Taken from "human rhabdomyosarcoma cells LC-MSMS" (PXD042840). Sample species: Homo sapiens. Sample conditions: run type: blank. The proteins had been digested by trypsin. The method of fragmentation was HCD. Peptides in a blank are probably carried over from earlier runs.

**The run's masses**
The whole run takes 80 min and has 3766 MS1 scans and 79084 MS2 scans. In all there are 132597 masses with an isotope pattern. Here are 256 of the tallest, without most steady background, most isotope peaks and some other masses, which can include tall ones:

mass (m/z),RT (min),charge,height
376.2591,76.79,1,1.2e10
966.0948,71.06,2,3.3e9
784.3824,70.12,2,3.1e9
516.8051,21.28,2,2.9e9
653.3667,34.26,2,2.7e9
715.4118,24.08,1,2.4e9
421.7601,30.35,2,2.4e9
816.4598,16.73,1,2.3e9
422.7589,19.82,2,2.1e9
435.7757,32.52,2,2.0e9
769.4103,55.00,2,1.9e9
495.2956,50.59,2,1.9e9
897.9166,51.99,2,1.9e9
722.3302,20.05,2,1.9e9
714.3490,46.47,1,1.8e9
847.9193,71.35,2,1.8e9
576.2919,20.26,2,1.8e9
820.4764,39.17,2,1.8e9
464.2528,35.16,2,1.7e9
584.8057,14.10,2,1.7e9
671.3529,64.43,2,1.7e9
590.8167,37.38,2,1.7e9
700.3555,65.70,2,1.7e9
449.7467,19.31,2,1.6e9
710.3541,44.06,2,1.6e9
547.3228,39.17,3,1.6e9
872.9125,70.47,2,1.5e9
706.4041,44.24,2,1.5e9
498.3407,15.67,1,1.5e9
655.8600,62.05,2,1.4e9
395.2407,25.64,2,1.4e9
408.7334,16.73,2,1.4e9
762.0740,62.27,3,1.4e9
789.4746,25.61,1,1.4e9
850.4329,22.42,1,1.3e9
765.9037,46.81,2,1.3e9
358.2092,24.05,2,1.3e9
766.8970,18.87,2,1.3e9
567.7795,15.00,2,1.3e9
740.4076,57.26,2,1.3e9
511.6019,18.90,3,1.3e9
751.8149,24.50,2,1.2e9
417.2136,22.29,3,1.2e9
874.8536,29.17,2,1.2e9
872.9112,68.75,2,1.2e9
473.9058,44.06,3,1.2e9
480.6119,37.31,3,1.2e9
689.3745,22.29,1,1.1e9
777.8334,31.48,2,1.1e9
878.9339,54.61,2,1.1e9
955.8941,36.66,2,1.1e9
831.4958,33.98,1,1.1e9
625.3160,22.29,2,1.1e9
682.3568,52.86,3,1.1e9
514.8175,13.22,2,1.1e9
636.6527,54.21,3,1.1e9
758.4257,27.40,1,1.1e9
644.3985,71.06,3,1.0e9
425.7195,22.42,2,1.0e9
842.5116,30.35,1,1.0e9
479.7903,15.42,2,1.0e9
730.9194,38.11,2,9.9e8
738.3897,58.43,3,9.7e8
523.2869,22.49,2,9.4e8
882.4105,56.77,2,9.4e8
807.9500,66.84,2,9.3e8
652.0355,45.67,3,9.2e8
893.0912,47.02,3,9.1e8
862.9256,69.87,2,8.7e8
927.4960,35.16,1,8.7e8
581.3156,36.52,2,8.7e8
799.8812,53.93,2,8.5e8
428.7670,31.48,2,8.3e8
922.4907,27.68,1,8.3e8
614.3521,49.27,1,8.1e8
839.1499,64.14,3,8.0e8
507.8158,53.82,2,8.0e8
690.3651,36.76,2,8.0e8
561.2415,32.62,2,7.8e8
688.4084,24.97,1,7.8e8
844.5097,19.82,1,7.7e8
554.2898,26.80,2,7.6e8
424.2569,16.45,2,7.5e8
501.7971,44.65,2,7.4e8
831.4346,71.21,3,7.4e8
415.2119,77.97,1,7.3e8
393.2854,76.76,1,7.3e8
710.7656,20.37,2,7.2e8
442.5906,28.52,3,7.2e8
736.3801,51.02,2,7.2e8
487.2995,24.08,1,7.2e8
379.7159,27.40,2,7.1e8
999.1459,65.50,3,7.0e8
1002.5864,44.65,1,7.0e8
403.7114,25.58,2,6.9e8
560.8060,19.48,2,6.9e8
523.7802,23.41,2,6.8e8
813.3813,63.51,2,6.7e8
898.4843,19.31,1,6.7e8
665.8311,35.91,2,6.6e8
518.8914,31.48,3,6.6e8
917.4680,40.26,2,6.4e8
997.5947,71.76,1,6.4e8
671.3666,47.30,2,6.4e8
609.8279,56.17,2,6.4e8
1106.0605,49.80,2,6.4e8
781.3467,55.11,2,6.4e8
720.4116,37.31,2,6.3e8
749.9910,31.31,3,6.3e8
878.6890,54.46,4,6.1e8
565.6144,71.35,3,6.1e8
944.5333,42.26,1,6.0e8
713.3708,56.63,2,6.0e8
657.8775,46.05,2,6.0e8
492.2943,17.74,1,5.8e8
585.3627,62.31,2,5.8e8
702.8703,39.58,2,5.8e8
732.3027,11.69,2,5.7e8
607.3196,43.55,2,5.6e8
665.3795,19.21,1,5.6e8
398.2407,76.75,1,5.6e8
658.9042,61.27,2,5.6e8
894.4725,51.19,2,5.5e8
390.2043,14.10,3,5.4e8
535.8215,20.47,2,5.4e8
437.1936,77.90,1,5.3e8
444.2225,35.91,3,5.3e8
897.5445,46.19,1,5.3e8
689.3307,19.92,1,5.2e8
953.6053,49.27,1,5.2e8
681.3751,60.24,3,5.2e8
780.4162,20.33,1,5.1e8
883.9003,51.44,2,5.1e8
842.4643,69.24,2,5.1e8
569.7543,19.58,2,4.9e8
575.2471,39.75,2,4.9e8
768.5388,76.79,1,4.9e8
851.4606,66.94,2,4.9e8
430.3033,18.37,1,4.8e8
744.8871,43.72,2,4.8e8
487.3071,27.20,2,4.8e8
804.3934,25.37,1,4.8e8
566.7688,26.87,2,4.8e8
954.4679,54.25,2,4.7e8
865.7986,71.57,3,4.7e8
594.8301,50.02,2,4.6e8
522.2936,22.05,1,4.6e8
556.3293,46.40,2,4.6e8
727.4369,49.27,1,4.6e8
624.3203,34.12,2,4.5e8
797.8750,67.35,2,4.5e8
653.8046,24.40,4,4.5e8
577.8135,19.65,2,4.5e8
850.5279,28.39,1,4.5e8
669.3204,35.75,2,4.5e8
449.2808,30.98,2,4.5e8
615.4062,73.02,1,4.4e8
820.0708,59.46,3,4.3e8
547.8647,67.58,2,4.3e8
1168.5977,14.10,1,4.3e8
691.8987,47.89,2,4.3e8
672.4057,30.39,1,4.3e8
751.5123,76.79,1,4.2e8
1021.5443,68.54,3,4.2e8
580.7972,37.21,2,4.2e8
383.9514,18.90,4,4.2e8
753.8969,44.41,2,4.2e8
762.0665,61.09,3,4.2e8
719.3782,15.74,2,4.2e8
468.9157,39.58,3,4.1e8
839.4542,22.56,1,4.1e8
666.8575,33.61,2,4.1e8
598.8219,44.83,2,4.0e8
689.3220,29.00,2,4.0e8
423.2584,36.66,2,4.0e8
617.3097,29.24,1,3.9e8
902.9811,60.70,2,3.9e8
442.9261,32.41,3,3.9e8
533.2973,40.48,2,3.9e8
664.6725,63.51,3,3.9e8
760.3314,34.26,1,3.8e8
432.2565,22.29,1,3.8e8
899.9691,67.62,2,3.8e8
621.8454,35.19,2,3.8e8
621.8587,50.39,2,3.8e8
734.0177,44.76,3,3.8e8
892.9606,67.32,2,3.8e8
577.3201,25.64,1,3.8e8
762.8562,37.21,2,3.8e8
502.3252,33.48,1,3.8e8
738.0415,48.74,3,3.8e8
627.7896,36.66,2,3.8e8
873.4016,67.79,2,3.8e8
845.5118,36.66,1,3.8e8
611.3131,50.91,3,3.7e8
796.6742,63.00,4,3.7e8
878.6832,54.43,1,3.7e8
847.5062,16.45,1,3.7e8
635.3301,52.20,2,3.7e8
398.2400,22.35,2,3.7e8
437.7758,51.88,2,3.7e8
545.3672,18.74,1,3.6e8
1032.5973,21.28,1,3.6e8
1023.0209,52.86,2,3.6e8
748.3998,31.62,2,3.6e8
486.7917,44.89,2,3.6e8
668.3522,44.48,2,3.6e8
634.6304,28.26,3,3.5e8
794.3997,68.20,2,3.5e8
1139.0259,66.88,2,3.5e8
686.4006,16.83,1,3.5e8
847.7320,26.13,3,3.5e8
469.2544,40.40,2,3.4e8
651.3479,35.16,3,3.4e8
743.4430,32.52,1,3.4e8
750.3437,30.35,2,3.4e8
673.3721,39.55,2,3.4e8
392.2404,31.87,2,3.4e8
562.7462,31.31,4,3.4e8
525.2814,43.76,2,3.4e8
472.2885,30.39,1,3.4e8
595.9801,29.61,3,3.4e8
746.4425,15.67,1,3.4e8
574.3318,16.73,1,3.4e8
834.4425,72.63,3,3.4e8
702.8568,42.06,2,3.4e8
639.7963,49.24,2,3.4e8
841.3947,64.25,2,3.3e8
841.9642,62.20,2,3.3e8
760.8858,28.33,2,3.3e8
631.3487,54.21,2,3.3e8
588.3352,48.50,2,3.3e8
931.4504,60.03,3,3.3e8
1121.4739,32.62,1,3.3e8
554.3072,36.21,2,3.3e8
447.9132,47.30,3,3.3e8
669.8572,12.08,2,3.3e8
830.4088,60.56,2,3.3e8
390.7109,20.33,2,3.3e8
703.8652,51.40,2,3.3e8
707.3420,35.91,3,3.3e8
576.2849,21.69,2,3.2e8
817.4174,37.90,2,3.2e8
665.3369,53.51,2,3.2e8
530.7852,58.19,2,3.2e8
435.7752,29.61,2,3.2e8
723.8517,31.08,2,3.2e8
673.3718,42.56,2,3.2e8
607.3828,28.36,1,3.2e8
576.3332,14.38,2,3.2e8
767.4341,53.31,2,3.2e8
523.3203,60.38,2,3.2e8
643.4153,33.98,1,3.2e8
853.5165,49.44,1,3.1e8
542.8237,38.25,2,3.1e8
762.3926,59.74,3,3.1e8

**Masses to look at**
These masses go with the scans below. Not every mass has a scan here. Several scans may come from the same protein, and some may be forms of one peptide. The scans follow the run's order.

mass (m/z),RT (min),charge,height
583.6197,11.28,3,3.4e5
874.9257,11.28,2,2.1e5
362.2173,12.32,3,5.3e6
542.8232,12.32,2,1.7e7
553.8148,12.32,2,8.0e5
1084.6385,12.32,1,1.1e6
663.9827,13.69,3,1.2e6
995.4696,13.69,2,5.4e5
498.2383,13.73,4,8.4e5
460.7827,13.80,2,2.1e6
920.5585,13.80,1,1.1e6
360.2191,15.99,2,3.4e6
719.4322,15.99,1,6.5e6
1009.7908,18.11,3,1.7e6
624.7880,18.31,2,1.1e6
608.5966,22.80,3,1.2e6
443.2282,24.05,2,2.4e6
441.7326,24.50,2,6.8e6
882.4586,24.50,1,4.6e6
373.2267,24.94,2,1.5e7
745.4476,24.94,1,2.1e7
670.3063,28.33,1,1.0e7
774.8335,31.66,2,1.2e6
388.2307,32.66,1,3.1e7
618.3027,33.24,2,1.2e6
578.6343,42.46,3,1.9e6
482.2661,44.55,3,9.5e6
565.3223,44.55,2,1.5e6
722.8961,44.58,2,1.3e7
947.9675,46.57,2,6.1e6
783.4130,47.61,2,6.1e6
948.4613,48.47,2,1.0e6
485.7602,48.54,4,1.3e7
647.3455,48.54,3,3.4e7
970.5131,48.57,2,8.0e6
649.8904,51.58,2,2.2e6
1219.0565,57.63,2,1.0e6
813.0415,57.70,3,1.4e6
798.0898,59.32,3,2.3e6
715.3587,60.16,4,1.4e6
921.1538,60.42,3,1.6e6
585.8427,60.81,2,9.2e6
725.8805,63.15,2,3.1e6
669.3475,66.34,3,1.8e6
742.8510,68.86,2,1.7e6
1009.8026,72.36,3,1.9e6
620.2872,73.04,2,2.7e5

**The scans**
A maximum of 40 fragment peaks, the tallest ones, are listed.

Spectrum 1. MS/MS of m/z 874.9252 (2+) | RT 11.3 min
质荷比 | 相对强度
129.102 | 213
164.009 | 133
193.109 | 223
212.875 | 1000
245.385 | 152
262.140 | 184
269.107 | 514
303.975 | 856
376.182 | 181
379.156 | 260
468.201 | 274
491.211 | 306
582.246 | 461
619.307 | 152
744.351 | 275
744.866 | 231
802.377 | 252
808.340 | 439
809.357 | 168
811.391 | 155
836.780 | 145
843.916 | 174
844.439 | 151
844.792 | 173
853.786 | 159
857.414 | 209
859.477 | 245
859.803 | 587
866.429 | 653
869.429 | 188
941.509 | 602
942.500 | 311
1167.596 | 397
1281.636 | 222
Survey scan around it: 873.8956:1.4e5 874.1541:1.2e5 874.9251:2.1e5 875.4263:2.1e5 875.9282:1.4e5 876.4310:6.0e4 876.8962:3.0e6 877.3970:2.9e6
Sequence: HMQANPEPPKKN[Deamidated]NDK
Match probability: 0.85
Alternatives: HMQANPEPPKKNN[Deamidated]DK (0.15)
Same sequence; the site is what is uncertain.
Assignments for the first candidate: 129.102 -> y1-H2O; 262.140 -> y2; 269.107 -> b2; 376.182 -> y3; 379.156 -> b3-H2O; 468.201 -> b4; 491.211 -> y4; 582.246 -> b5; 619.307 -> y5; 744.351 -> b13 2+; 808.340 -> b7; 844.439 -> y7; 941.509 -> y8; 1167.596 -> y10; 1281.636 -> y11

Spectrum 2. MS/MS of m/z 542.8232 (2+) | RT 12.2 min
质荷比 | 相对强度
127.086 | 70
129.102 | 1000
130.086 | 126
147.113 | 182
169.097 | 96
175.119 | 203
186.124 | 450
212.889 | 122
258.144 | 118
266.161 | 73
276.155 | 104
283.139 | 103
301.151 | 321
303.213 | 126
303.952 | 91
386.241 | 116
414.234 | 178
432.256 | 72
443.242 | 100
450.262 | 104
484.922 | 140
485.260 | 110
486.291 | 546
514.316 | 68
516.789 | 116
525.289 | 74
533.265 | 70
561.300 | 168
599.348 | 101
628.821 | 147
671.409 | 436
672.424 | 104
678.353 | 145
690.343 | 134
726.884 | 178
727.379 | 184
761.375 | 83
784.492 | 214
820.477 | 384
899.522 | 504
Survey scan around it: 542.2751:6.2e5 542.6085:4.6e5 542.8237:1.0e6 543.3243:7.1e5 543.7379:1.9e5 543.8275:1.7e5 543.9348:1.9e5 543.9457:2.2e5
Sequence: GKDIGKPIEK
Match probability: 0.99
Assignments: 129.102 -> y1-H2O; 130.086 -> y1-NH3; 147.113 -> y1; 169.097 -> b2-NH3; 186.124 -> b2; 258.144 -> y2-H2O; 276.155 -> y2; 283.139 -> b3-H2O; 301.151 -> b3; 386.241 -> a4; 414.234 -> b4; 450.262 -> y8 2+; 486.291 -> y4; 514.316 -> y9 2+; 599.348 -> b6; 671.409 -> y6; 784.492 -> y7; 899.522 -> y8

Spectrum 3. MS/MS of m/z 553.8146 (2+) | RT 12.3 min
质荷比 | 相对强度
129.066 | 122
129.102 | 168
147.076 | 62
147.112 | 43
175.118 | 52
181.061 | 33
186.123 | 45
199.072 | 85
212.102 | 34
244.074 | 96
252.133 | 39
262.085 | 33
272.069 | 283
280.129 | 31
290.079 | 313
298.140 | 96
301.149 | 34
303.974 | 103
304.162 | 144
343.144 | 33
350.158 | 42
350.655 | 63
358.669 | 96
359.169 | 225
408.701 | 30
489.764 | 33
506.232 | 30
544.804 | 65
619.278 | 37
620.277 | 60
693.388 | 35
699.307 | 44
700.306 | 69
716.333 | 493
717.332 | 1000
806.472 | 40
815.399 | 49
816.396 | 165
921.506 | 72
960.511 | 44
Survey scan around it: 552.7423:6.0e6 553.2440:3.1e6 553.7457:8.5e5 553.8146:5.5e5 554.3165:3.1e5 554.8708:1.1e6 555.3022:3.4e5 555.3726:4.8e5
Sequence: GKDIGKPIEK with a sodium ion in place of a proton (+21.982 Da); the site is not settled
Match probability: 0.40
Assignments: 129.102 -> y1-H2O; 147.112 -> y1; 186.123 -> b2; 280.129 -> y2-H2O; 298.140 -> y2; 301.149 -> b3; 544.804 -> parent-H2O 2+; 693.388 -> y6; 806.472 -> y7; 921.506 -> y8; 960.511 -> b9

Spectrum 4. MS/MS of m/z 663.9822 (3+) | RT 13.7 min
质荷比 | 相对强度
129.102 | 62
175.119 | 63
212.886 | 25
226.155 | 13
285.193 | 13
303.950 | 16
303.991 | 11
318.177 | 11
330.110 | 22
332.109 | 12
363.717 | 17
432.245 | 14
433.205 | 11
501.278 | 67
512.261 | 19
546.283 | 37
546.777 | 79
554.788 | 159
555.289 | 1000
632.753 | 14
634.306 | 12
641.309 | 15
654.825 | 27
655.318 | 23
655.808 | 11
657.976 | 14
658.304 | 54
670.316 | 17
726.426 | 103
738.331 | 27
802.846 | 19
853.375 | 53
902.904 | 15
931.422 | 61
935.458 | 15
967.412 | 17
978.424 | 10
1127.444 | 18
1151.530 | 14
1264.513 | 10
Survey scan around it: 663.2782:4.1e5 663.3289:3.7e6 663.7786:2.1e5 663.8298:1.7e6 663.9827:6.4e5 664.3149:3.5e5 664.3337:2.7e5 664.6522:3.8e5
Sequence: KGVTEC[Carbamidomethyl]YEC[Carbamidomethyl]HPKPTQR
Match probability: 0.99
Assignments: 175.119 -> y1; 285.193 -> b3; 363.717 -> y6 2+; 432.245 -> y7 2+; 501.278 -> y4; 512.261 -> y8 2+; 632.753 -> b10 2+; 657.976 -> parent-H2O 3+; 658.304 -> y10 2+; 726.426 -> y6; 738.331 -> y11 2+; 802.846 -> y12 2+; 853.375 -> y13 2+; 902.904 -> y14 2+; 931.422 -> y15 2+; 967.412 -> b8; 1127.444 -> b9; 1264.513 -> b10

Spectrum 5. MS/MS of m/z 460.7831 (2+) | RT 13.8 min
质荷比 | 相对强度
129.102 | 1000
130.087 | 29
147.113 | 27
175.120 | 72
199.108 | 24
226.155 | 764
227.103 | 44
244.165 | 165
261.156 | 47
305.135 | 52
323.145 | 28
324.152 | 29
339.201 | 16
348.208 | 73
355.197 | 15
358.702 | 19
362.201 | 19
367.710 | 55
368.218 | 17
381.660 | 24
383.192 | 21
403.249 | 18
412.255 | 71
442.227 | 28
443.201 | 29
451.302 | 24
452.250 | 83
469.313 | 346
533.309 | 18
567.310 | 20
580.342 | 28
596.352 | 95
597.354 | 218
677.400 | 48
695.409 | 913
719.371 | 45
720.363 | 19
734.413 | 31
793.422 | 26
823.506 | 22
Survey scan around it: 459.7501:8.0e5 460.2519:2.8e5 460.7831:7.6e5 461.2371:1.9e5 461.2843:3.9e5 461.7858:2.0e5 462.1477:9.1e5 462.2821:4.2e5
Sequence: PKPEPKPK
Match probability: 0.98
Assignments: 129.102 -> y1-H2O; 130.087 -> y1-NH3; 147.113 -> y1; 199.108 -> int. PE-CO; 226.155 -> b2; 227.103 -> int. PE; 244.165 -> y2; 339.201 -> b6 2+; 348.208 -> y6 2+; 355.197 -> int. KPE; 403.249 -> y7-H2O 2+; 412.255 -> y7 2+; 451.302 -> y4-H2O; 452.250 -> b4; 469.313 -> y4; 580.342 -> y5-H2O; 677.400 -> b6; 695.409 -> y6; 823.506 -> y7

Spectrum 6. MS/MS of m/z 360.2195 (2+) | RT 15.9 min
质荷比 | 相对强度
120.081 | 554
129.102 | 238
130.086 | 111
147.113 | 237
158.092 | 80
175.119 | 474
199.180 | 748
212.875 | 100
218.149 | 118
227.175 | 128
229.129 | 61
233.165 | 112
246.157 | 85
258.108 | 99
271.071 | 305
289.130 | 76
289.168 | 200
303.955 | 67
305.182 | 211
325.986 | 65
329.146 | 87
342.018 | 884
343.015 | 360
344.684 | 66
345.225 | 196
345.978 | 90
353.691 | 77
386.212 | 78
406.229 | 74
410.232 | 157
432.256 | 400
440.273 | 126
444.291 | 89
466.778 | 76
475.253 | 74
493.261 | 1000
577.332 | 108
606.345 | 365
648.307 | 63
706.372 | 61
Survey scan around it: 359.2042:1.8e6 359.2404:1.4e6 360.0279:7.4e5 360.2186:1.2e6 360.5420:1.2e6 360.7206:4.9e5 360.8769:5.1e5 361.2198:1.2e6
Sequence: LLSTSAK
Match probability: 0.99
Assignments: 129.102 -> y1-H2O; 130.086 -> y1-NH3; 147.113 -> y1; 199.180 -> a2; 218.149 -> y2; 227.175 -> b2; 305.182 -> y3; 406.229 -> y4; 475.253 -> y5-H2O; 493.261 -> y5; 606.345 -> y6

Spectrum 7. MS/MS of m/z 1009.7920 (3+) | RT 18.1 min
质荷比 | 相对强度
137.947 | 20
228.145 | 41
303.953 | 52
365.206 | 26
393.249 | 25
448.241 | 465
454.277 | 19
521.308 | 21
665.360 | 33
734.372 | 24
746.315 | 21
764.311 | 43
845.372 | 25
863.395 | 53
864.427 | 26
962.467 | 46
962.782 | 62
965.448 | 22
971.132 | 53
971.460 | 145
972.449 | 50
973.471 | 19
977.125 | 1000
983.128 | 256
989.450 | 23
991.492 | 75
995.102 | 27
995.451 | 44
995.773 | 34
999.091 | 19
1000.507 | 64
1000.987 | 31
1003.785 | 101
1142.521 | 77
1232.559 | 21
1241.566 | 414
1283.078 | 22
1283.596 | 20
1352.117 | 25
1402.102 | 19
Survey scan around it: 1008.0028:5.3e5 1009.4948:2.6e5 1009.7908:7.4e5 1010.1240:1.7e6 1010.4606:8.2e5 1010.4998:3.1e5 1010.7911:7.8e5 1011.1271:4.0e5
Sequence: RAHT[Phospho]PTPGIYMGRPTHSGGGGGGGGGGGGGGGGR
Match probability: 0.50
Alternatives: RAHTPT[Phospho]PGIYMGRPTHSGGGGGGGGGGGGGGGGR (0.05)
Same sequence; the site is what is uncertain.
Assignments for the first candidate: 228.145 -> b2; 365.206 -> b3; 448.241 -> b4-H3PO4; 746.315 -> y21-H2O 2+; 977.125 -> parent-H3PO4 3+; 1003.785 -> parent-H2O 3+; 1142.521 -> y28 2+; 1232.559 -> y30-H2O 2+; 1241.566 -> y30 2+; 1283.078 -> y31-H3PO4 2+

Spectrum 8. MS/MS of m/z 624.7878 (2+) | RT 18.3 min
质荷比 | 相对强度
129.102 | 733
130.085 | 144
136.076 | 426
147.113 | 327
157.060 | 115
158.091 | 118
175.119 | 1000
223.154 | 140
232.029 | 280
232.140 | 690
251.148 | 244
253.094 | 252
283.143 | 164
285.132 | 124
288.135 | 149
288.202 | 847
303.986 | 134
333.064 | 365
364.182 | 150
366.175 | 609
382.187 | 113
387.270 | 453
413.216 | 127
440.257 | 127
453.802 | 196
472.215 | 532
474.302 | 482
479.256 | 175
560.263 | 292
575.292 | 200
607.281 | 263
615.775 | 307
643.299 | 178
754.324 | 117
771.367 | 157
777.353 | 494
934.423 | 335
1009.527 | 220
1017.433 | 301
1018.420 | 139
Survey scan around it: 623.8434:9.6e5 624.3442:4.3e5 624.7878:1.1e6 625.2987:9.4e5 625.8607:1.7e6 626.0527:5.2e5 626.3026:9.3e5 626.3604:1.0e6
Sequence: ERAN[Deamidated]GMELDGR
Match probability: 0.65
Assignments: 158.091 -> y1-NH3; 175.119 -> y1; 232.140 -> y2; 472.215 -> b4; 560.263 -> y10 2+; 615.775 -> parent-H2O 2+; 777.353 -> y7; 1017.433 -> b9

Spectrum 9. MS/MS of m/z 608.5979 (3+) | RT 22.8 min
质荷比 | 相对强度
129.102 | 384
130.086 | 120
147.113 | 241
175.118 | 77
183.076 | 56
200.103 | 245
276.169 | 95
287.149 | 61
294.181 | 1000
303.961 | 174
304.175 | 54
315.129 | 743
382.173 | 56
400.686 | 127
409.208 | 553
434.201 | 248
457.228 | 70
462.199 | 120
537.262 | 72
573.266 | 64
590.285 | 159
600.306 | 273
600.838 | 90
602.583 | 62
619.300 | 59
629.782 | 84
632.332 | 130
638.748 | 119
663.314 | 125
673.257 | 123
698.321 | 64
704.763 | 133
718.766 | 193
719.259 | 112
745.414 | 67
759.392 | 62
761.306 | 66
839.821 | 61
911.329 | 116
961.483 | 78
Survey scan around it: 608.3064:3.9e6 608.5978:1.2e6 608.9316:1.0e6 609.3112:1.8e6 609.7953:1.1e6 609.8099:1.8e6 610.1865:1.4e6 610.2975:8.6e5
Sequence: C[Pyro-carbamidomethyl]PSTHSEELHDC[Carbamidomethyl]IQK
Match probability: 0.70
Assignments: 129.102 -> y1-H2O; 130.086 -> y1-NH3; 147.113 -> y1; 400.686 -> y6 2+; 457.228 -> y7 2+; 602.583 -> parent-H2O 3+; 629.782 -> y10 2+; 638.748 -> b11 2+; 663.314 -> y5; 698.321 -> y11 2+; 718.766 -> b12 2+; 911.329 -> b8

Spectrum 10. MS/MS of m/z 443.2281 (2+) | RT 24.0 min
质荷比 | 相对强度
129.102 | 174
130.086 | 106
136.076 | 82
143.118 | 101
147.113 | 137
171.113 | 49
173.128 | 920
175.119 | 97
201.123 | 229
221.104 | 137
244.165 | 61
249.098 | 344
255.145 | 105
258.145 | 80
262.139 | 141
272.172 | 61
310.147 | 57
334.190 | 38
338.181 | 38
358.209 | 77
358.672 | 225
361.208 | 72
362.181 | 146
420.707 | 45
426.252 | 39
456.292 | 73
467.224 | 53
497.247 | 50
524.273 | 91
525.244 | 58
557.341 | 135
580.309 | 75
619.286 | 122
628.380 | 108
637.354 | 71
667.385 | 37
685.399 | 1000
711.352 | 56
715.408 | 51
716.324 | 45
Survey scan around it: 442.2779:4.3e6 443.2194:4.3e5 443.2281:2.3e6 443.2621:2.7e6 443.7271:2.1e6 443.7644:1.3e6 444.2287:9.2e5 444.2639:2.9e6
Sequence: [Gln->pyro-Glu]-QHLYVDK
Match probability: 0.99
Assignments: 129.102 -> y1-H2O; 130.086 -> y1-NH3; 136.076 -> imm Y; 147.113 -> y1; 221.104 -> a2; 249.098 -> b2; 262.139 -> y2; 334.190 -> a3; 361.208 -> y3; 362.181 -> b3; 497.247 -> a4; 524.273 -> y4; 525.244 -> b4; 637.354 -> y5
Further peaks fit a co-eluting peptide: TVGATALPR [z=2] - 175.119 -> y1; 201.123 -> b2; 258.145 -> b3; 272.172 -> y2; 456.292 -> y4; 557.341 -> y5; 628.380 -> y6; 685.399 -> y7

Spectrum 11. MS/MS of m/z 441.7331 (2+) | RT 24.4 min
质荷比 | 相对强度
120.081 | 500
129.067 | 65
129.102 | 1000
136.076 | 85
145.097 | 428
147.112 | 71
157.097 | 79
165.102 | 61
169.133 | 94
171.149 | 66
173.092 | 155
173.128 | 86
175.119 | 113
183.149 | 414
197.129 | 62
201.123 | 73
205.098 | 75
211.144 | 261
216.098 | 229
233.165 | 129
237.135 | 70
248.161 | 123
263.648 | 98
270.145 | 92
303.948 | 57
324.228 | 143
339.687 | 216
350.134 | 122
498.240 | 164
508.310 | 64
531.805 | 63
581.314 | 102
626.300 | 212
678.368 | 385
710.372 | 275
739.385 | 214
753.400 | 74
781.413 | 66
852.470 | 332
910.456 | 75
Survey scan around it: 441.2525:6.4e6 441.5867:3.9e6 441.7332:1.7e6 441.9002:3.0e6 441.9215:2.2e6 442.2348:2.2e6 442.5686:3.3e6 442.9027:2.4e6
Sequence: TASDFITK
Match probability: 0.99
Assignments: 120.081 -> imm F; 129.102 -> y1-H2O; 145.097 -> a2; 147.112 -> y1; 173.092 -> b2; 248.161 -> y2; 350.134 -> int. SDF; 508.310 -> y4; 710.372 -> y6; 781.413 -> y7
Further peaks fit a co-eluting peptide: MKPILLQGHER [z=3] - 175.119 -> y1; 498.240 -> y4; 626.300 -> y5; 739.385 -> y6; 852.470 -> y7

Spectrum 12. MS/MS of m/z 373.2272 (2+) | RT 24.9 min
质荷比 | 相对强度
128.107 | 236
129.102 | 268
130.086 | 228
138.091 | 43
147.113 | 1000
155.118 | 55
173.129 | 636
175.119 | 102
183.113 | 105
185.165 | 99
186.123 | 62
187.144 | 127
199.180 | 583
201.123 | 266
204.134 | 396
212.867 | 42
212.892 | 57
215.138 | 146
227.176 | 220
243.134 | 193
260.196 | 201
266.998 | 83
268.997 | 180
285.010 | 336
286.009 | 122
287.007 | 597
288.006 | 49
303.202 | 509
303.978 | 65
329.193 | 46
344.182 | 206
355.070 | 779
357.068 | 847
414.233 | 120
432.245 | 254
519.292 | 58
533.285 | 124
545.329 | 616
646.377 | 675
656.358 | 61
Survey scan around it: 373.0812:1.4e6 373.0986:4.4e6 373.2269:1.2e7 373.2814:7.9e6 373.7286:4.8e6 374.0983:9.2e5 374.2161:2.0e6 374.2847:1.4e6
Sequence: VTLEVGK
Match probability: 0.99
Assignments: 129.102 -> y1-H2O; 130.086 -> y1-NH3; 147.113 -> y1; 173.129 -> a2; 183.113 -> b2-H2O; 186.123 -> y2-H2O; 187.144 -> int. TL-CO; 201.123 -> b2; 204.134 -> y2; 215.138 -> int. TL; 243.134 -> int. LE; 303.202 -> y3; 344.182 -> int. TLE; 414.233 -> y4-H2O; 432.245 -> y4; 545.329 -> y5; 646.377 -> y6

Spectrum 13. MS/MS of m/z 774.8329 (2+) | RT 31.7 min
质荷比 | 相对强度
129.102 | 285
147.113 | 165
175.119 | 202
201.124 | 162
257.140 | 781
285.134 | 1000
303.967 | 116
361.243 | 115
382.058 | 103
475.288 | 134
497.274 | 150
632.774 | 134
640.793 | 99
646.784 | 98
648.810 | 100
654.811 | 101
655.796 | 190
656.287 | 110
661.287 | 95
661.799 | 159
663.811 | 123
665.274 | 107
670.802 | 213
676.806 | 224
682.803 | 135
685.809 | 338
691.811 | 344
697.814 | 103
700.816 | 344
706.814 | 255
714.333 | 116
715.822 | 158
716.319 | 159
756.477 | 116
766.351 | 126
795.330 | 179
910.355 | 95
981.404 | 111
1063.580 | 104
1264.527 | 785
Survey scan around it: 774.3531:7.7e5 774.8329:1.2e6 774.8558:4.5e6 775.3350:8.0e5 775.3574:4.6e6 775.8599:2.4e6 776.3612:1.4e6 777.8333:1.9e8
Sequence: HFPWADGTSC[Carbamidomethyl]GEGK
Match probability: 0.90
Assignments: 129.102 -> y1-H2O; 147.113 -> y1; 257.140 -> a2; 285.134 -> b2; 632.774 -> y12 2+; 795.330 -> y8; 910.355 -> y9; 981.404 -> y10; 1264.527 -> y12

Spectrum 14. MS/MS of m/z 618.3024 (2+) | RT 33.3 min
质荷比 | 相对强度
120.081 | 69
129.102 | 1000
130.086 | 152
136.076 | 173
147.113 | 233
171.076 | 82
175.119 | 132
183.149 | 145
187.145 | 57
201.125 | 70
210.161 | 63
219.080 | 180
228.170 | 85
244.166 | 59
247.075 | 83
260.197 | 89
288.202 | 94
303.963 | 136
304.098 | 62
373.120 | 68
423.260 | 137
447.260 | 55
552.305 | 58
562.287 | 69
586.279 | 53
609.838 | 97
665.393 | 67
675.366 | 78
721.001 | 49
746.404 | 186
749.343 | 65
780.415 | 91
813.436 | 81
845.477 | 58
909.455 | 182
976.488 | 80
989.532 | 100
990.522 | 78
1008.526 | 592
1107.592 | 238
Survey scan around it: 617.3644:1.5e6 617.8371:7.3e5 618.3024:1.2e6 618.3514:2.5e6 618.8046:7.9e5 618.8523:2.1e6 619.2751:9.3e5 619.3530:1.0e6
Sequence: DMGSVALDAGTAK
Match probability: 0.99
Assignments: 129.102 -> y1-H2O; 130.086 -> y1-NH3; 147.113 -> y1; 201.125 -> y2-NH3; 219.080 -> a2; 247.075 -> b2; 304.098 -> b3; 373.120 -> b4-H2O; 447.260 -> y5; 562.287 -> y6; 675.366 -> y7; 746.404 -> y8; 845.477 -> y9; 989.532 -> y11
Further peaks fit a co-eluting peptide: KVVEDIEYLK [z=2] - 228.170 -> b2; 260.197 -> y2; 423.260 -> y3; 552.305 -> y4; 665.393 -> y5; 780.415 -> y6; 813.436 -> b7; 909.455 -> y7; 1008.526 -> y8; 1107.592 -> y9

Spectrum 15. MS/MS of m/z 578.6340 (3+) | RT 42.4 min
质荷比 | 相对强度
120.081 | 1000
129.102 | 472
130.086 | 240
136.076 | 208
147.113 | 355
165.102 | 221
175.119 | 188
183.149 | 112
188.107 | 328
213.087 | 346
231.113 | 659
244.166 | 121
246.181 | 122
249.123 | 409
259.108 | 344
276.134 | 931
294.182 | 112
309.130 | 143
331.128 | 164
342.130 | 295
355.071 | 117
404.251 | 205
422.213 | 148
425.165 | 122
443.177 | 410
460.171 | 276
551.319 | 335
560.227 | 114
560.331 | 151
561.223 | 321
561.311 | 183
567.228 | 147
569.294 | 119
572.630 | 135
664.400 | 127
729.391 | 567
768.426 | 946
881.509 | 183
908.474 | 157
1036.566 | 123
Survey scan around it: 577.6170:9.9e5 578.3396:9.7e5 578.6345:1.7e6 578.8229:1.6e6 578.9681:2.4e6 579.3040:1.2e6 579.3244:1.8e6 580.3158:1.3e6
Sequence: EFGGGHIKDELFGTVK
Match probability: 0.99
Assignments: 120.081 -> imm F; 129.102 -> y1-H2O; 130.086 -> y1-NH3; 147.113 -> y1; 246.181 -> y2; 249.123 -> a2; 259.108 -> b2-H2O; 309.130 -> int. GGGH; 404.251 -> y4; 551.319 -> y5; 567.228 -> b6-H2O; 572.630 -> parent-H2O 3+; 664.400 -> y6; 729.391 -> y14 2+; 908.474 -> y8; 1036.566 -> y9

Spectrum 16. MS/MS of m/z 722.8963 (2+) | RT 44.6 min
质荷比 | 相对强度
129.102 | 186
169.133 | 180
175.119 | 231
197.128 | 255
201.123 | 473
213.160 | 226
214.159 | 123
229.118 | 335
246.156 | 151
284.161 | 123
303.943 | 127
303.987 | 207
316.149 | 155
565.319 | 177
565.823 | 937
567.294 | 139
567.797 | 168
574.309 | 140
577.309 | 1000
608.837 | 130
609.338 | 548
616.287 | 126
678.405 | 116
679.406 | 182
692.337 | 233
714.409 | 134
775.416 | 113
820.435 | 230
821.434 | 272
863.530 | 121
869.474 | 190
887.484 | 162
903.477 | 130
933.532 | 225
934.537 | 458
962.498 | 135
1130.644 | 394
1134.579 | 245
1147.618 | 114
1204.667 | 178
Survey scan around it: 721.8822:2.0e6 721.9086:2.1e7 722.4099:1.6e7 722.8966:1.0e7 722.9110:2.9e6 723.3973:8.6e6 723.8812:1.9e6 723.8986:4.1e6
Sequence: DISPVLKDPASFR
Match probability: 0.99
Assignments: 175.119 -> y1; 201.123 -> a2; 229.118 -> b2; 284.161 -> int. SPV; 316.149 -> b3; 565.319 -> y10 2+; 577.309 -> y5; 608.837 -> y11 2+; 692.337 -> y6; 820.435 -> y7

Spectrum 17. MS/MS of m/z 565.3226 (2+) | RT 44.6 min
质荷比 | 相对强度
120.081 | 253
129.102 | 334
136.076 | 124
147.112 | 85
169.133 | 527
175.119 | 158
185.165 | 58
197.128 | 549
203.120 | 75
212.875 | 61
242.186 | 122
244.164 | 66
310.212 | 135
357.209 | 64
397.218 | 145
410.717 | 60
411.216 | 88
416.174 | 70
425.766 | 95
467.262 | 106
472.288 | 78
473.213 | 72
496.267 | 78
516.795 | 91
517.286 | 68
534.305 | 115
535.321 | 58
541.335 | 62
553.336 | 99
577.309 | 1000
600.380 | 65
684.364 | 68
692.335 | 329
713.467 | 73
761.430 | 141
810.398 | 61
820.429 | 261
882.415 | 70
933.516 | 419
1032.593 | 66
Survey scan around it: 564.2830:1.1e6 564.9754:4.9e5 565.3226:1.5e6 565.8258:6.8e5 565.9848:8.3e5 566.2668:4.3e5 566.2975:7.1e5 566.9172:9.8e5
Relative to scan 16, the neutral mass is about 315.15 Da lighter. Recurring here: scan 16's y1, y5, y6 and y7.
Sequence: PVLKDPASFR
Match probability: 0.99
Assignments: 120.081 -> imm F; 169.133 -> a2; 175.119 -> y1; 197.128 -> b2; 242.186 -> int. LK; 310.212 -> b3; 410.717 -> y7 2+; 467.262 -> y8 2+; 516.795 -> y9 2+; 535.321 -> b5-H2O; 553.336 -> b5; 577.309 -> y5; 692.335 -> y6; 820.429 -> y7; 933.516 -> y8; 1032.593 -> y9

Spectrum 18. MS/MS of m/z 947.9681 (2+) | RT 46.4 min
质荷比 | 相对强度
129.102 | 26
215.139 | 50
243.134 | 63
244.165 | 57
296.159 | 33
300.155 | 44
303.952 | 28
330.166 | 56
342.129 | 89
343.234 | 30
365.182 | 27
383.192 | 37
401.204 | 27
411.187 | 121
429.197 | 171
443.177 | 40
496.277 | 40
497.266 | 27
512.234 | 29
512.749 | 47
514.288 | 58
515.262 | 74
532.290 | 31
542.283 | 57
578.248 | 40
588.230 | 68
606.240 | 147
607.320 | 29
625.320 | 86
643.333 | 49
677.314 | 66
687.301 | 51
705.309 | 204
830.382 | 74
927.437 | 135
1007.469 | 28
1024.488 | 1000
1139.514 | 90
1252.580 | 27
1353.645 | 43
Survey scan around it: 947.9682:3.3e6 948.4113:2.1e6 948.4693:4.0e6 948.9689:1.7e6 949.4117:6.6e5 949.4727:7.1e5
Sequence: ELADITLDPPPNC[Carbamidomethyl]SAGPK
Match probability: 0.99
Assignments: 129.102 -> y1-H2O; 215.139 -> a2; 243.134 -> b2; 244.165 -> y2; 296.159 -> b3-H2O; 300.155 -> int. LAD; 330.166 -> int. DIT; 401.204 -> a4; 411.187 -> b4-H2O; 429.197 -> b4; 512.749 -> y10 2+; 514.288 -> a5; 542.283 -> b5; 625.320 -> b6-H2O; 643.333 -> b6; 830.382 -> y8; 927.437 -> y9; 1007.469 -> y10-NH3; 1024.488 -> y10; 1139.514 -> y11; 1353.645 -> y13

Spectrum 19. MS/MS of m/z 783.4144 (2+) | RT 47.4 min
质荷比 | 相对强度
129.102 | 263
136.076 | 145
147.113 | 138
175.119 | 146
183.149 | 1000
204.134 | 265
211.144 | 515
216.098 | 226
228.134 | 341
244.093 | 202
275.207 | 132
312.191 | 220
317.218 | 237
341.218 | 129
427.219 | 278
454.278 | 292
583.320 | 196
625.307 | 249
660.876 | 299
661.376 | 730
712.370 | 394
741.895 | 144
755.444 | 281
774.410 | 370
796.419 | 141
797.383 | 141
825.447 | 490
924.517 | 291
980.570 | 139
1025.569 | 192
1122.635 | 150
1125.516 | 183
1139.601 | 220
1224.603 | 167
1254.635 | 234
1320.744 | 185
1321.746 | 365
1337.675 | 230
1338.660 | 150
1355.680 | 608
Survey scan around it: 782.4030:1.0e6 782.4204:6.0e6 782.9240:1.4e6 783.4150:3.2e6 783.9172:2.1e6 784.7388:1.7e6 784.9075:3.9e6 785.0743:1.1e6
Sequence: PLTDNTVIEEHLGK
Match probability: 0.99
Assignments: 129.102 -> y1-H2O; 147.113 -> y1; 183.149 -> a2; 204.134 -> y2; 211.144 -> b2; 216.098 -> int. NT; 312.191 -> b3; 317.218 -> y3; 427.219 -> b4; 454.278 -> y4; 583.320 -> y5; 625.307 -> b11 2+; 774.410 -> parent-H2O 2+; 825.447 -> y7; 924.517 -> y8; 1025.569 -> y9; 1139.601 -> y10; 1254.635 -> y11; 1337.675 -> y12-H2O; 1338.660 -> y12-NH3; 1355.680 -> y12

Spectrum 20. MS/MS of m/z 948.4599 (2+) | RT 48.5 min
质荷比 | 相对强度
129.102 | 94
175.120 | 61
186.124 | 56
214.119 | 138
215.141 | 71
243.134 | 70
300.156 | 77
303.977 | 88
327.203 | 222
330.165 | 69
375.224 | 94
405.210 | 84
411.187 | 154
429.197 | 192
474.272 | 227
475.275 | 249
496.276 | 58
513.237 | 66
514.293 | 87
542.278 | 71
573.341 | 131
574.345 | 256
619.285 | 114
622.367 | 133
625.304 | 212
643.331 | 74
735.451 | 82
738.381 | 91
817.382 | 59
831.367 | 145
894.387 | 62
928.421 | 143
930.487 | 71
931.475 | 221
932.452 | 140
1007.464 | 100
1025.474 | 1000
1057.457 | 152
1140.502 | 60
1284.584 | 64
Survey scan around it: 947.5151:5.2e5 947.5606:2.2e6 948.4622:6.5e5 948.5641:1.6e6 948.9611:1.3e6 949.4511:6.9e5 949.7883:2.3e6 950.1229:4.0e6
Compared with scan 18, the neutral mass is about 0.98 Da heavier. Shared peaks include scan 18's b2, b4, b5 and b6. Moved by the same mass, divided by the ion's charge: that scan's y8 to 831.367, y9 to 928.421, y10 to 1025.474, y10 2+ to 513.237, y11 to 1140.502.
Sequence: ELADITLDPPPN[Deamidated]C[Carbamidomethyl]SAGPK
Match probability: 0.95
Assignments: 129.102 -> y1-H2O; 215.141 -> a2; 243.134 -> b2; 300.156 -> int. LAD; 330.165 -> int. DIT; 411.187 -> b4-H2O; 429.197 -> b4; 513.237 -> y10 2+; 542.278 -> b5; 619.285 -> y6; 643.331 -> b6; 831.367 -> y8; 928.421 -> y9; 1007.464 -> y10-H2O; 1025.474 -> y10; 1140.502 -> y11

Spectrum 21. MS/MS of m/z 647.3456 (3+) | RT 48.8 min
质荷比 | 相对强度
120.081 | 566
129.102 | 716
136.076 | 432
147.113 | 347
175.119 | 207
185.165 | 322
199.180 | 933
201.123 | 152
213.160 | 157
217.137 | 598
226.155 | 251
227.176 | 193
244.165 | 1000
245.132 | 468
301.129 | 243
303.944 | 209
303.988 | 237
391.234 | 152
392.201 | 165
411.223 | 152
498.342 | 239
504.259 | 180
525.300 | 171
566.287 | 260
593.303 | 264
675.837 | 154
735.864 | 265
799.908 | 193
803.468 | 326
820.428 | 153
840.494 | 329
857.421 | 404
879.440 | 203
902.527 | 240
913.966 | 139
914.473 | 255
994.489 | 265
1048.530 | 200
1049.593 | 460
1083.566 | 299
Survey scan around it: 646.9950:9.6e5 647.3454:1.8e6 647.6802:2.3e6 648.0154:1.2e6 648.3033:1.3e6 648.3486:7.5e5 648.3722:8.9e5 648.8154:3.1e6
Sequence: IIDKN[Deamidated]GIHDLDNISFPK
Match probability: 0.95
Assignments: 120.081 -> imm F; 129.102 -> y1-H2O; 147.113 -> y1; 199.180 -> a2; 226.155 -> y2-H2O; 227.176 -> b2; 244.165 -> y2; 391.234 -> y3; 504.259 -> b9 2+; 593.303 -> y10 2+; 735.864 -> y13 2+; 799.908 -> y14 2+; 820.428 -> y7; 857.421 -> y15 2+; 913.966 -> y16 2+; 914.473 -> y16 2+ iso1; 1048.530 -> y9

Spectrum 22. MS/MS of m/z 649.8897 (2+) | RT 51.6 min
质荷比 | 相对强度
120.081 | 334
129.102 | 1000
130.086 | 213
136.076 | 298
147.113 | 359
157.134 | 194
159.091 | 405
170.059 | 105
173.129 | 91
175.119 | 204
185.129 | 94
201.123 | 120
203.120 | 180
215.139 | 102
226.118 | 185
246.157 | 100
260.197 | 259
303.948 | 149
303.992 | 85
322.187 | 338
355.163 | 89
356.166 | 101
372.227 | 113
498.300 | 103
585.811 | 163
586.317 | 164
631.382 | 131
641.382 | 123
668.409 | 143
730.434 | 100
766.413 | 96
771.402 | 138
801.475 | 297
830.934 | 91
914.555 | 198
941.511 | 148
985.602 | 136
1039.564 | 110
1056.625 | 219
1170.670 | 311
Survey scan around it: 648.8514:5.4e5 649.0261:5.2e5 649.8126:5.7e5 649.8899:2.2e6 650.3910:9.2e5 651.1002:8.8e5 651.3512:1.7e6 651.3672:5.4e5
Sequence: KNAAIAVLEELK
Match probability: 0.99
Assignments: 129.102 -> y1-H2O; 130.086 -> y1-NH3; 147.113 -> y1; 226.118 -> b2-NH3; 260.197 -> y2; 498.300 -> b5; 668.409 -> b7; 730.434 -> y6; 801.475 -> y7; 914.555 -> y8; 985.602 -> y9; 1056.625 -> y10; 1170.670 -> y11

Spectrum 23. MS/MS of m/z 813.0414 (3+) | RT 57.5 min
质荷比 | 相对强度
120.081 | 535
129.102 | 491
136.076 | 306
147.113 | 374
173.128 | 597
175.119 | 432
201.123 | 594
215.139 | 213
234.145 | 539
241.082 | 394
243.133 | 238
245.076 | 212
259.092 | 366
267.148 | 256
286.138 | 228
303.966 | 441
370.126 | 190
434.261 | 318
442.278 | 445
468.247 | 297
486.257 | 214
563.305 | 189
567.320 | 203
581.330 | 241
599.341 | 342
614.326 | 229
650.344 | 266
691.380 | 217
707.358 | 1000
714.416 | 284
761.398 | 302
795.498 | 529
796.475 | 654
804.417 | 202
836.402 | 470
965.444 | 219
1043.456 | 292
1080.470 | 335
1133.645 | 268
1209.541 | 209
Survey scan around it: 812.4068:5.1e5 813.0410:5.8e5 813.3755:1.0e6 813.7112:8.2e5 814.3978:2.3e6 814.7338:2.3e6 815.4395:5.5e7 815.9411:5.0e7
Sequence: SIVEGIIEEEEEDEEGSESISK
Match probability: 0.99
Assignments: 129.102 -> y1-H2O; 147.113 -> y1; 173.128 -> a2; 201.123 -> b2; 215.139 -> int. IE-CO; 234.145 -> y2; 241.082 -> int. EE-H2O; 243.133 -> int. IE; 245.076 -> int. ED; 259.092 -> int. EE; 434.261 -> y4; 468.247 -> b5-H2O; 486.257 -> b5; 563.305 -> y5; 581.330 -> b6-H2O; 599.341 -> b6; 650.344 -> y6; 707.358 -> y7; 836.402 -> y8; 965.444 -> y9; 1080.470 -> y10

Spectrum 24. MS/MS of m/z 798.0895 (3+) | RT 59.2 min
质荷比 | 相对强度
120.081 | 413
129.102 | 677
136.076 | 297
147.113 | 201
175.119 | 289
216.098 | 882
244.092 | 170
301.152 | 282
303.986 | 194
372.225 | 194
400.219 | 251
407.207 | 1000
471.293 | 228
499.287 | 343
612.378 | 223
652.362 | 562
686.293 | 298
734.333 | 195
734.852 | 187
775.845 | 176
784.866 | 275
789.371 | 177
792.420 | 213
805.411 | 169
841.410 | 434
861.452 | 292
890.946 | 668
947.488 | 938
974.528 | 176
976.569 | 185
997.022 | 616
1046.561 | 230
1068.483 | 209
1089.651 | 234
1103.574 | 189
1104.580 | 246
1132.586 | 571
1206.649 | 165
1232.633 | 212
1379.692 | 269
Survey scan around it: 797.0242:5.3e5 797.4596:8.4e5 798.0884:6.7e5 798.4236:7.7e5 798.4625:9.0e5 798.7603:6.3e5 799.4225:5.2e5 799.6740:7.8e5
Sequence: KGDVVIVLTGWRPGSGFTN[Deamidated]TMR
Match probability: 0.98
Assignments: 120.081 -> imm F; 175.119 -> y1; 301.152 -> b3; 372.225 -> a4; 400.219 -> b4; 407.207 -> y3; 471.293 -> a5; 499.287 -> b5; 612.378 -> b6; 734.333 -> y13 2+; 784.866 -> y14 2+; 792.420 -> parent-NH3 3+; 841.410 -> y15 2+; 890.946 -> y16 2+; 947.488 -> y17 2+; 997.022 -> y18 2+; 1046.561 -> y19 2+; 1068.483 -> y10; 1132.586 -> y21 2+

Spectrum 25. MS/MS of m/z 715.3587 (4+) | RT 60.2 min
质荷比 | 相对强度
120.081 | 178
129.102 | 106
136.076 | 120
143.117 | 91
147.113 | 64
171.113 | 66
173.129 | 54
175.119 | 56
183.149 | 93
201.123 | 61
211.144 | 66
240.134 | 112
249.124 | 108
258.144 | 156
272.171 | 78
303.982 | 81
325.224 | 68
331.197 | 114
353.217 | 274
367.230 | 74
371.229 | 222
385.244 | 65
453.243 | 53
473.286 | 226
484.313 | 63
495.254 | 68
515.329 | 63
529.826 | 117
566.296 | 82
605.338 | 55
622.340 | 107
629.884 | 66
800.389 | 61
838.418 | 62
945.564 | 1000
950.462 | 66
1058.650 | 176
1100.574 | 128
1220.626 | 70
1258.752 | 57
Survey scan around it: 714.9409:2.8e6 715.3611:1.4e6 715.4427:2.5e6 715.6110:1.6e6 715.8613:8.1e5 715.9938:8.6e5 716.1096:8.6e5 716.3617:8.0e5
Sequence: EFGGGHIKDELFGTVKDDLSFAGYQK
Match probability: 0.60
Assignments: 120.081 -> imm F; 129.102 -> y1-H2O; 136.076 -> imm Y; 147.113 -> y1; 249.124 -> a2; 258.144 -> y2-NH3; 495.254 -> y4; 566.296 -> y5; 800.389 -> y7; 838.418 -> y15 2+; 950.462 -> y17-H2O 2+

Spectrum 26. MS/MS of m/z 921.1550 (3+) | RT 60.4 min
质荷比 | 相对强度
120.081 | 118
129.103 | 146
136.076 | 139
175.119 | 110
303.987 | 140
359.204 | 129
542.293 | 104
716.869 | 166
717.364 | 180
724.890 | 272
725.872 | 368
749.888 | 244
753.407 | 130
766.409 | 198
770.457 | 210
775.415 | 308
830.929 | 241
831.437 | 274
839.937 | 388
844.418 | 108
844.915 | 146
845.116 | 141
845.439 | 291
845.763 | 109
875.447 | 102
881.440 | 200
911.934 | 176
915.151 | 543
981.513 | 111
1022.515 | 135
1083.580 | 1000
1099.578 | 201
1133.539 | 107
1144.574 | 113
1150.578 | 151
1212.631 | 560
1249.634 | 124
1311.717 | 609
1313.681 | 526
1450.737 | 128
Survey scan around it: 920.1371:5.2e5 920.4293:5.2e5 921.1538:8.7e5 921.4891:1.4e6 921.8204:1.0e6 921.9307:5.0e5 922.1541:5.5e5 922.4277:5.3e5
Sequence: LDLERETIELVHTEPTDVAQLPSR
Match probability: 0.90
Assignments: 175.119 -> y1; 359.204 -> y3; 542.293 -> y10 2+; 716.869 -> y13-H2O 2+; 717.364 -> y13-NH3 2+; 724.890 -> b12 2+; 725.872 -> y13 2+; 766.409 -> b13-H2O 2+; 770.457 -> y7; 775.415 -> b13 2+; 830.929 -> b14-H2O 2+; 831.437 -> b14-NH3 2+; 839.937 -> b14 2+; 845.116 -> y22 3+; 915.151 -> parent-H2O 3+; 1083.580 -> y10; 1099.578 -> b9; 1212.631 -> b10; 1311.717 -> b11; 1313.681 -> y12; 1450.737 -> y13

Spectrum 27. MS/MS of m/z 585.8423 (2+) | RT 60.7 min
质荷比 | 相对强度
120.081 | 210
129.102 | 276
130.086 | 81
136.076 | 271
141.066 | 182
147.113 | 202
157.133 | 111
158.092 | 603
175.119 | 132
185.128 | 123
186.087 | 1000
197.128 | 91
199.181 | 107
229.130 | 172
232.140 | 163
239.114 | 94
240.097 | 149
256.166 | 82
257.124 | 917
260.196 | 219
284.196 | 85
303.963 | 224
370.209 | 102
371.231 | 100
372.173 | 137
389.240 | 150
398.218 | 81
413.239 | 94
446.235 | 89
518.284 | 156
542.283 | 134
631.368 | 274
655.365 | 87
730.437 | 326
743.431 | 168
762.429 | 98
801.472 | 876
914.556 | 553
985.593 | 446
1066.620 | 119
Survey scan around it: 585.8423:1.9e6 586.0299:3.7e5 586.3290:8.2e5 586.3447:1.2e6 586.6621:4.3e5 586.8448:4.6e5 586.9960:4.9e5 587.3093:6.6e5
Relative to scan 22, this peptide measures about 128.09 Da lighter. Shared peaks include that scan's y1, y2, y6, y7, y8 and y9. Shifted by that mass: scan 22's b5 to 370.209 (b4 here).
Sequence: NAAIAVLEELK
Match probability: 0.99
Assignments: 129.102 -> y1-H2O; 130.086 -> y1-NH3; 147.113 -> y1; 157.133 -> int. AI-CO; 158.092 -> a2; 185.128 -> int. AI; 186.087 -> b2; 229.130 -> a3; 239.114 -> b3-H2O; 240.097 -> b3-NH3; 256.166 -> int. AAI; 257.124 -> b3; 260.196 -> y2; 284.196 -> int. IAV; 370.209 -> b4; 371.231 -> y3-H2O; 389.240 -> y3; 413.239 -> int. AVLE; 518.284 -> y4; 631.368 -> y5; 730.437 -> y6; 801.472 -> y7; 914.556 -> y8; 985.593 -> y9

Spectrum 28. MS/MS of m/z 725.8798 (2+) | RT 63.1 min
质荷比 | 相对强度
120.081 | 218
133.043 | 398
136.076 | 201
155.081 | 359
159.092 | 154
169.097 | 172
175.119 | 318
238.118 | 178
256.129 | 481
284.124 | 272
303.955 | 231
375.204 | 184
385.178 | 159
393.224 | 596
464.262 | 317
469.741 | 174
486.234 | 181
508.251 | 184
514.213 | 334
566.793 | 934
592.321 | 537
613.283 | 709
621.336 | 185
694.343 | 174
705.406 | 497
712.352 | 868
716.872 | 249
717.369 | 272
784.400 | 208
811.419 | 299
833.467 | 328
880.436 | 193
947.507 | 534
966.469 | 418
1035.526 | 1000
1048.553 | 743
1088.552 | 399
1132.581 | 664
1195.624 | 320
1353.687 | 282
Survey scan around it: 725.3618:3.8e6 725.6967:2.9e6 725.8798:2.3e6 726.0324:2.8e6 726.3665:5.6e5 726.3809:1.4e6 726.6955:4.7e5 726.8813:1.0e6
Sequence: PGTFTNQIQAAFR
Match probability: 0.99
Assignments: 120.081 -> imm F; 155.081 -> b2; 175.119 -> y1; 238.118 -> b3-H2O; 256.129 -> b3; 393.224 -> y3; 464.262 -> y4; 486.234 -> b5-H2O; 592.321 -> y5; 705.406 -> y6; 716.872 -> parent-H2O 2+; 717.369 -> parent-NH3 2+; 833.467 -> y7; 947.507 -> y8; 1048.553 -> y9; 1195.624 -> y10; 1353.687 -> y12

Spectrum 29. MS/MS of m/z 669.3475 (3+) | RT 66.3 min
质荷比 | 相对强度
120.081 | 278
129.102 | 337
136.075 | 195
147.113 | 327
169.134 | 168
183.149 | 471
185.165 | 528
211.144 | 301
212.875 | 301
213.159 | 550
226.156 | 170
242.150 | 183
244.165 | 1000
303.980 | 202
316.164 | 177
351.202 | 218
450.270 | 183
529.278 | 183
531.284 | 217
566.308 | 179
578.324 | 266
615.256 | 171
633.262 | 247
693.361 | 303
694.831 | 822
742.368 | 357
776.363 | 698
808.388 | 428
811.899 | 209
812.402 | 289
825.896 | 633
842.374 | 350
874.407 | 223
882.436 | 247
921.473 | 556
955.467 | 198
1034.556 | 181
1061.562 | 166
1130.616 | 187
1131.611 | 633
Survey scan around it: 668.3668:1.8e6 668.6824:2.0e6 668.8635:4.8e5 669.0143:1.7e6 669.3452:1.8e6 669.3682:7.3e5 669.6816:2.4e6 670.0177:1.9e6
Sequence: unknown

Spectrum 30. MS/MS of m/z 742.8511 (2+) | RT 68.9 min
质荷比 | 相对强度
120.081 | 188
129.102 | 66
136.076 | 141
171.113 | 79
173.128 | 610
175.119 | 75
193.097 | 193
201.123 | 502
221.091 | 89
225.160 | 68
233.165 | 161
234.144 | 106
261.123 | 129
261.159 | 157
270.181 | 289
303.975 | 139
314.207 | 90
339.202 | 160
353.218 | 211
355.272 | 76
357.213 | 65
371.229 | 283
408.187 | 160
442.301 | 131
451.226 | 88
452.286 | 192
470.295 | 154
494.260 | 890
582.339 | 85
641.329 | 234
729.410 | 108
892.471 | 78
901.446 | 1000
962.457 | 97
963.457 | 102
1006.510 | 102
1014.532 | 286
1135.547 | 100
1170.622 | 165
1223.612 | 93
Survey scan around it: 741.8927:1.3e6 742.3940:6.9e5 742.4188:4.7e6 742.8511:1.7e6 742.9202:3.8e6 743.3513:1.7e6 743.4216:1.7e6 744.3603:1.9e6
Sequence: GYEENYFFIFR
Match probability: 0.90
Assignments: 120.081 -> imm F; 136.076 -> imm Y; 175.119 -> y1; 193.097 -> a2; 221.091 -> b2; 582.339 -> y4; 729.410 -> y5; 892.471 -> y6; 1006.510 -> y7; 1135.547 -> y8
Further peaks fit a co-eluting peptide: SIIGVIPYFPYSK [z=2] - 201.123 -> b2; 234.144 -> y2; 314.207 -> b3; 371.229 -> b4; 470.295 -> b5; 494.260 -> y4; 641.329 -> y5; 901.446 -> y7; 1014.532 -> y8; 1170.622 -> y10

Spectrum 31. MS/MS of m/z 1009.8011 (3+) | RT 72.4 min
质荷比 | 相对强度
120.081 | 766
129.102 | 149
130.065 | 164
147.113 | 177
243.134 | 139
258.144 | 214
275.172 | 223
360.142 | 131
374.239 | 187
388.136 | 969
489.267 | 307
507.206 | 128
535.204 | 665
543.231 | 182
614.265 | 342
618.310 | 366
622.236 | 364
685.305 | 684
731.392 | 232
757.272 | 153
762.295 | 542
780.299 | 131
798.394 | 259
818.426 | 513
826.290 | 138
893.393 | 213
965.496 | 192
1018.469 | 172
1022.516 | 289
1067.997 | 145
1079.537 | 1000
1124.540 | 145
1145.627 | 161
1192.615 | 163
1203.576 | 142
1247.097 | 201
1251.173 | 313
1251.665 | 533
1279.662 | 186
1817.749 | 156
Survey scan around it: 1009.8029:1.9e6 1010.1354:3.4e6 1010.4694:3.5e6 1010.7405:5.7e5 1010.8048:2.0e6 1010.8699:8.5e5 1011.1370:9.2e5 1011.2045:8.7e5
Sequence: C[Pyro-carbamidomethyl]MLFSSALVSSHSDNESLGGFSIEDVQK
Match probability: 0.70
Assignments: 120.081 -> imm F; 129.102 -> y1-H2O; 147.113 -> y1; 243.134 -> int. IE; 258.144 -> y2-NH3; 275.172 -> y2; 360.142 -> a3; 374.239 -> y3; 388.136 -> b3; 489.267 -> y4; 507.206 -> a4; 535.204 -> b4; 618.310 -> y5; 622.236 -> b5; 731.392 -> y6; 762.295 -> b7-H2O; 780.299 -> b7; 818.426 -> y7; 893.393 -> b8; 965.496 -> y8; 1018.469 -> y19 2+; 1022.516 -> y9; 1067.997 -> y20 2+; 1079.537 -> y10; 1124.540 -> y21 2+; 1192.615 -> y11; 1203.576 -> y23 2+; 1247.097 -> y24 2+; 1279.662 -> y12; 1817.749 -> b17-H2O

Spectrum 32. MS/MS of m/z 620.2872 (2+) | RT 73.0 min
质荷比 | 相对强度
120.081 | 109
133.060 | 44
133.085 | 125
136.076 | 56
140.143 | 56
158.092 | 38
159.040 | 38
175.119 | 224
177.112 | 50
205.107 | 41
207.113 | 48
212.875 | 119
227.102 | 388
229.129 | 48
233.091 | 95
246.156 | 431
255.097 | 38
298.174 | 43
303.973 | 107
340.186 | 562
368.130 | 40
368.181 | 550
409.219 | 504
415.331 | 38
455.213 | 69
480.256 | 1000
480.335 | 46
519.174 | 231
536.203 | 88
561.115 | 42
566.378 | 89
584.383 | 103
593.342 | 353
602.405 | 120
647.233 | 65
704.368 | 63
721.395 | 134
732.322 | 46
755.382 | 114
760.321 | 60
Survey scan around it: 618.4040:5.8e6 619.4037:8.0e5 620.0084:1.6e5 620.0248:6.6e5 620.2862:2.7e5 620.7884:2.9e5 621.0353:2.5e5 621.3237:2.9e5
Sequence: no reliable match

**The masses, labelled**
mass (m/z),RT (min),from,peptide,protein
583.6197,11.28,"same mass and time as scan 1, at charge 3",HMQANPEPPKKN[Deamidated]NDK (site uncertain),RSU1
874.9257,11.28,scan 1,HMQANPEPPKKN[Deamidated]NDK (site uncertain),RSU1
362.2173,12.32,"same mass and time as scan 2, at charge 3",GKDIGKPIEK,EDF1
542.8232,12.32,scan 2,GKDIGKPIEK,EDF1
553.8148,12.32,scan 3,"GKDIGKPIEK plus a sodium ion in place of a proton (+21.982 Da), site not determined (only a guess)","EDF1, if the peptide is right"
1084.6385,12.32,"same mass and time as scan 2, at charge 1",GKDIGKPIEK,EDF1
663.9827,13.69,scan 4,KGVTEC[Carbamidomethyl]YEC[Carbamidomethyl]HPKPTQR,UBA2
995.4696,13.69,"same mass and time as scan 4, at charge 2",KGVTEC[Carbamidomethyl]YEC[Carbamidomethyl]HPKPTQR,UBA2
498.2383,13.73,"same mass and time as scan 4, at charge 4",KGVTEC[Carbamidomethyl]YEC[Carbamidomethyl]HPKPTQR,UBA2
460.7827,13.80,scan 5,PKPEPKPK,HMGN2
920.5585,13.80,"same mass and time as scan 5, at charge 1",PKPEPKPK,HMGN2
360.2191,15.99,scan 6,LLSTSAK,UBE2E1
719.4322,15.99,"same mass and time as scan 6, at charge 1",LLSTSAK,UBE2E1
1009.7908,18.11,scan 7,RAHT[Phospho]PTPGIYMGRPTHSGGGGGGGGGGGGGGGGR (only a guess),"TRA2A, if the peptide is right"
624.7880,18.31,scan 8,ERAN[Deamidated]GMELDGR (uncertain),"TRA2A (or a close relative), if the peptide is right"
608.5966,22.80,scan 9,C[Pyro-carbamidomethyl]PSTHSEELHDC[Carbamidomethyl]IQK (uncertain),"GCLM, if the peptide is right"
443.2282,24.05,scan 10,[Gln->pyro-Glu]-QHLYVDK,SUCLG1
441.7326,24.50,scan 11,TASDFITK,GSN
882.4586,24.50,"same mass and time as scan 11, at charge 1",TASDFITK,GSN
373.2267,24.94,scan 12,VTLEVGK,EDF1
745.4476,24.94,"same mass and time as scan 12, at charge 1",VTLEVGK,EDF1
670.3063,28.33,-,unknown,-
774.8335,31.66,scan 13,HFPWADGTSC[Carbamidomethyl]GEGK,ADAMTS1 (or a close relative)
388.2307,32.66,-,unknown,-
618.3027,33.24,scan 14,DMGSVALDAGTAK,GPN1
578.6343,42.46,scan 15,EFGGGHIKDELFGTVK,TWF2
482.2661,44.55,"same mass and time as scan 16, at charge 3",DISPVLKDPASFR,APRT
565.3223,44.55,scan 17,PVLKDPASFR,APRT
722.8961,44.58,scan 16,DISPVLKDPASFR,APRT
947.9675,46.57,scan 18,ELADITLDPPPNC[Carbamidomethyl]SAGPK,UBE2E1
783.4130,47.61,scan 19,PLTDNTVIEEHLGK,RPL7L1
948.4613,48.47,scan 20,ELADITLDPPPN[Deamidated]C[Carbamidomethyl]SAGPK,UBE2E1
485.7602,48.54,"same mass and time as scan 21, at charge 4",IIDKN[Deamidated]GIHDLDNISFPK,PSMB2
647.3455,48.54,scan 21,IIDKN[Deamidated]GIHDLDNISFPK,PSMB2
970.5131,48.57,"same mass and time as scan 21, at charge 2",IIDKN[Deamidated]GIHDLDNISFPK,PSMB2
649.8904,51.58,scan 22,KNAAIAVLEELK,STAU1
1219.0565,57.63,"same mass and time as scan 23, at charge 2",SIVEGIIEEEEEDEEGSESISK,PPME1
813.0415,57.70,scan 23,SIVEGIIEEEEEDEEGSESISK,PPME1
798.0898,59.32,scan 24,KGDVVIVLTGWRPGSGFTN[Deamidated]TMR,PKM
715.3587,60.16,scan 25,EFGGGHIKDELFGTVKDDLSFAGYQK (uncertain),"TWF2, if the peptide is right"
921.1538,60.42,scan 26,LDLERETIELVHTEPTDVAQLPSR,TWF2
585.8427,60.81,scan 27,NAAIAVLEELK,STAU1
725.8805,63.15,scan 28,PGTFTNQIQAAFR,RPSA
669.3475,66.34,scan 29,unknown,-
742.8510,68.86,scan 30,GYEENYFFIFR,PAF1
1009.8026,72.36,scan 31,C[Pyro-carbamidomethyl]MLFSSALVSSHSDNESLGGFSIEDVQK (uncertain),"PHF6, if the peptide is right"
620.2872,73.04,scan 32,unknown,-

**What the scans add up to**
- Scans 2 and 12: 2 peptides of Endothelial differentiation-related factor 1 (EDF1, O60869). These scans cover residues 73-79 and 134-143 of its 148 residues. Scan 3 may belong here too.
- Scans 6, 18 and 20: 2 peptides of Ubiquitin-conjugating enzyme E2 E1 (UBE2E1, P51965). These scans cover residues 44-50 and 55-72 of its 193 residues.
- Scans 15 and 26: 2 peptides of Twinfilin-2 (TWF2, Q6IBS0). These scans cover residues 111-126 and 205-228 of its 349 residues. Scan 25 may belong here too.
- Scans 16 and 17: 2 peptides of Adenine phosphoribosyltransferase (APRT, P07741). These scans cover residues 28-40 of its 180 residues.
- Scans 22 and 27: 2 peptides of Double-stranded RNA-binding protein Staufen homolog 1 (STAU1, O95793). These scans cover residues 239-250 of its 577 residues.